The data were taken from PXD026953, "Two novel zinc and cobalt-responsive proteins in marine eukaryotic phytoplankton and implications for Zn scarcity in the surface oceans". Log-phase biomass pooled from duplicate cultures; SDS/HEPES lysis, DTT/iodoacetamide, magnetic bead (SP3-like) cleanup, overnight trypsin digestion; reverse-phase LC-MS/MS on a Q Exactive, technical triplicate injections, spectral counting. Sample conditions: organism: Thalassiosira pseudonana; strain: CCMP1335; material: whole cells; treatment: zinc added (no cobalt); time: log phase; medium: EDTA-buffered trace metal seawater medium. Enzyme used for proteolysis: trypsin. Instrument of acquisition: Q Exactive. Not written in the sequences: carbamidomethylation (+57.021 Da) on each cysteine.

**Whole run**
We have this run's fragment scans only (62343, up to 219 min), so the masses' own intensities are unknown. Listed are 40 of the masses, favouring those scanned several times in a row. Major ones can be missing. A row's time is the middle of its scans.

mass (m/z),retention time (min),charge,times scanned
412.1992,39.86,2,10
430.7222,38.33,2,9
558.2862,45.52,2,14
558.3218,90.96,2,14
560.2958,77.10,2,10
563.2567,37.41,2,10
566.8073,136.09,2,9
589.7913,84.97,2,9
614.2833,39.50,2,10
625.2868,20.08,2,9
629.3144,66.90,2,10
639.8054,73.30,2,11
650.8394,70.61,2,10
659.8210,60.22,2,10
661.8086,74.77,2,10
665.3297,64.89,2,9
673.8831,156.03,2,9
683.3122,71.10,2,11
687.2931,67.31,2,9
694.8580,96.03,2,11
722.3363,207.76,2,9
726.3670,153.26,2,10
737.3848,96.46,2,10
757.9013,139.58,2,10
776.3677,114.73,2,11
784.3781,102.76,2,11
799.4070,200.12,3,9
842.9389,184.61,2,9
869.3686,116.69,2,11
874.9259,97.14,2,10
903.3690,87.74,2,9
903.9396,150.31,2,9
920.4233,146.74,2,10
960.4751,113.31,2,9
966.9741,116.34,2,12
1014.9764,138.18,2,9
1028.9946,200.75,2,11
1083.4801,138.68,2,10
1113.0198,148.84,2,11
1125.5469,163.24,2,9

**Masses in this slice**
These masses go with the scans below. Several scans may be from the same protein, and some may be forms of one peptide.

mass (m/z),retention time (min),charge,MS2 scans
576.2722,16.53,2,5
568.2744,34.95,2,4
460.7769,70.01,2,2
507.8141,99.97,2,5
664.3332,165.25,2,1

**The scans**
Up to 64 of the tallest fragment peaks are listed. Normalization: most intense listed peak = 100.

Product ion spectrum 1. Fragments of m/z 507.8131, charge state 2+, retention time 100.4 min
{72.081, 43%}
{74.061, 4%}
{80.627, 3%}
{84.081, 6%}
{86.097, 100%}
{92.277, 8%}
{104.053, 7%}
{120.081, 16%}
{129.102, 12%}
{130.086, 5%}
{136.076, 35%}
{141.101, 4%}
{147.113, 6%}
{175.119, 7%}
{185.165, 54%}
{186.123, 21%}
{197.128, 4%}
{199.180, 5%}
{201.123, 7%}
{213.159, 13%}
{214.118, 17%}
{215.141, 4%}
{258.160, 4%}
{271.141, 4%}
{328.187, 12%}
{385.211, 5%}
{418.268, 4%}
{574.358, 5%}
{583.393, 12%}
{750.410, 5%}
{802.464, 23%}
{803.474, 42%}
Explained peaks: 86.097 (immonium L/I) | 185.165 (a2) | 72.081 (immonium V) | 802.464 (y8) | 213.159 (b2) | 328.187 (b3) | 129.102 (y1-H2O) | 201.123 (y2-NH3) | 84.081 (immonium K-NH3) | 147.113 (y1) | 130.086 (y1-NH3) | 385.211 (VDIG internal) | 574.358 (y6) | 74.061 (immonium T) | 418.268 (y4)
Putative peptide: LVDIGVVTAK
Reliability: 0.98

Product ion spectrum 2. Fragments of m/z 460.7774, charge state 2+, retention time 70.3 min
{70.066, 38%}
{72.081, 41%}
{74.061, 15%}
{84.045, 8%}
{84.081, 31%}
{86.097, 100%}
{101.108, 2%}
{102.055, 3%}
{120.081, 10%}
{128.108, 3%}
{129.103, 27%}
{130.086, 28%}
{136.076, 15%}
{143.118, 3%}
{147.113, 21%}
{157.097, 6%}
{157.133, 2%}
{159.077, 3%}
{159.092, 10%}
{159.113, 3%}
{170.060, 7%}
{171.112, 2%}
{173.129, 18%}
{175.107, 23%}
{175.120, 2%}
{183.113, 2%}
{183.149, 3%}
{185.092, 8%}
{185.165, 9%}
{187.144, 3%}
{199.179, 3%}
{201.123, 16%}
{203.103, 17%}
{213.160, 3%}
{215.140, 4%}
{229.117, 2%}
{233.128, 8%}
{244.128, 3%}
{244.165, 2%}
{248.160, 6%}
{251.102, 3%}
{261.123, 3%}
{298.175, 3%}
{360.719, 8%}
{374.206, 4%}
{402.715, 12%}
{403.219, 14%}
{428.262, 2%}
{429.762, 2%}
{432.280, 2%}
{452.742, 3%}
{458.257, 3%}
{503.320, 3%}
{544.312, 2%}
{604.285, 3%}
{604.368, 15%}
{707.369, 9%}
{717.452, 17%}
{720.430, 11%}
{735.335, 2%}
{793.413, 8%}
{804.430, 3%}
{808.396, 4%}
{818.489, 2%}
Explained peaks: 86.097 (immonium L/I) | 84.081 (immonium K-NH3) | 130.086 (y1-NH3) | 129.103 (y1-H2O) | 175.107 (a2) | 147.113 (y1) | 173.129 (LS-CO internal) | 203.103 (b2) | 717.452 (y6) | 201.123 (LS internal) | 74.061 (a1) | 604.368 (y5) | 403.219 (b4) | 185.092 (b2-H2O) | 84.045 (immonium E-H2O) | 215.140 (TL internal) | 187.144 (TL-CO internal) | 298.175 (b3-H2O) | 102.055 (immonium E) | 183.113 (LS-H2O internal) | 101.108 (immonium K)
Putative peptide: TTLSEKLK via the M+1 peak
Reliability: 0.75
Other candidates: TTTKDLIK via the M+1 peak (confidence 0.05); something else (confidence 0.20)
Another sequence also explains some of the peaks.

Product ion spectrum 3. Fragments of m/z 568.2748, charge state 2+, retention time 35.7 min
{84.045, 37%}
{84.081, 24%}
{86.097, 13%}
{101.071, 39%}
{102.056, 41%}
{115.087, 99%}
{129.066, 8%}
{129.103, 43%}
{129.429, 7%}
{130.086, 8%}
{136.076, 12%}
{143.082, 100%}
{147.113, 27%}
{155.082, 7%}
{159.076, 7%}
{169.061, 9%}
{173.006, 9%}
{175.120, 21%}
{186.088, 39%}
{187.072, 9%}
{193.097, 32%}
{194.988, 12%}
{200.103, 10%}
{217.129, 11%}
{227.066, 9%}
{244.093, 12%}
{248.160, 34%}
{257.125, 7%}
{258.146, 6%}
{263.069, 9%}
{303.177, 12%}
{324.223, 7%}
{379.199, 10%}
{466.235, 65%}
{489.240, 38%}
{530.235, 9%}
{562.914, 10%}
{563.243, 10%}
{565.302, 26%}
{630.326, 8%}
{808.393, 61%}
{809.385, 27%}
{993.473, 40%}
Explained peaks: 143.082 (b2) | 115.087 (a2) | 466.235 (y4) | 808.393 (y7) | 129.103 (y1-H2O) | 993.473 (y9) | 101.071 (immonium Q) | 186.088 (GQ internal) | 84.045 (immonium Q-NH3) | 248.160 (y2) | 147.113 (y1) | 565.302 (y5) | 84.081 (immonium K-NH3) | 244.093 (QD internal) | 379.199 (y3) | 200.103 (b3) | 129.066 (AG internal) | 130.086 (y1-NH3) | 257.125 (AGQ internal)
Putative peptide: AAGQDQVSMTK
Reliability: 0.99

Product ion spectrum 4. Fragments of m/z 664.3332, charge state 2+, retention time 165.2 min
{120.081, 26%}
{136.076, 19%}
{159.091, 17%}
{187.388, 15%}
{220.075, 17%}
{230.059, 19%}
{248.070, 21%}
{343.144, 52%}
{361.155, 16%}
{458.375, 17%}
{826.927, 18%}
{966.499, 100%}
Explained peaks: 966.499 (y8) | 343.144 (b3-H2O) | 120.081 (immonium F) | 248.070 (b2) | 230.059 (b2-H2O) | 220.075 (a2) | 361.155 (b3)
Putative peptide: CSLPFETAFVR via the M+1 peak
Reliability: 0.60
Other candidates: something else (confidence 0.40)

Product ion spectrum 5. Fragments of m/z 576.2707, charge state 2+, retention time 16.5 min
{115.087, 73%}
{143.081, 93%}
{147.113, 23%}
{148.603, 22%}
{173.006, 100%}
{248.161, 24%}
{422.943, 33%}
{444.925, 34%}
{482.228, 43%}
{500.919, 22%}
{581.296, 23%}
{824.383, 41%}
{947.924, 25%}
Against scan 3, this peptide measures about 15.99 Da heavier. Recurring here: that scan's b2, y1 and y2. Moved by the same mass: that scan's y4 to 482.228, y5 to 581.296, y7 to 824.383.
Explained peaks: 143.081 (b2) | 115.087 (a2) | 482.228 (y4) | 824.383 (y7) | 248.161 (y2) | 581.296 (y5) | 147.113 (y1)
Putative peptide: AAGQDQVSM[+15.9949]TK
Reliability: 0.99

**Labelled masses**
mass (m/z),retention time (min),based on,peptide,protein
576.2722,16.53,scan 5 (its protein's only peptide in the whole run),AAGQDQVSM[+15.9949]TK,Transmembrane 9 superfamily member (B8C0G6) (rests on one peptide)
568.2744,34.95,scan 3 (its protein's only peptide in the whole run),AAGQDQVSMTK,Transmembrane 9 superfamily member (B8C0G6) (rests on one peptide)
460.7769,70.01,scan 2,TTLSEKLK via the M+1 peak (uncertain),-
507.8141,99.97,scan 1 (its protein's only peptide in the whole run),LVDIGVVTAK,nad7 (rests on one peptide)
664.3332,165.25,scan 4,CSLPFETAFVR via the M+1 peak (uncertain),"Formate/nitrite transporter family member (B8BXN4), if the peptide is right"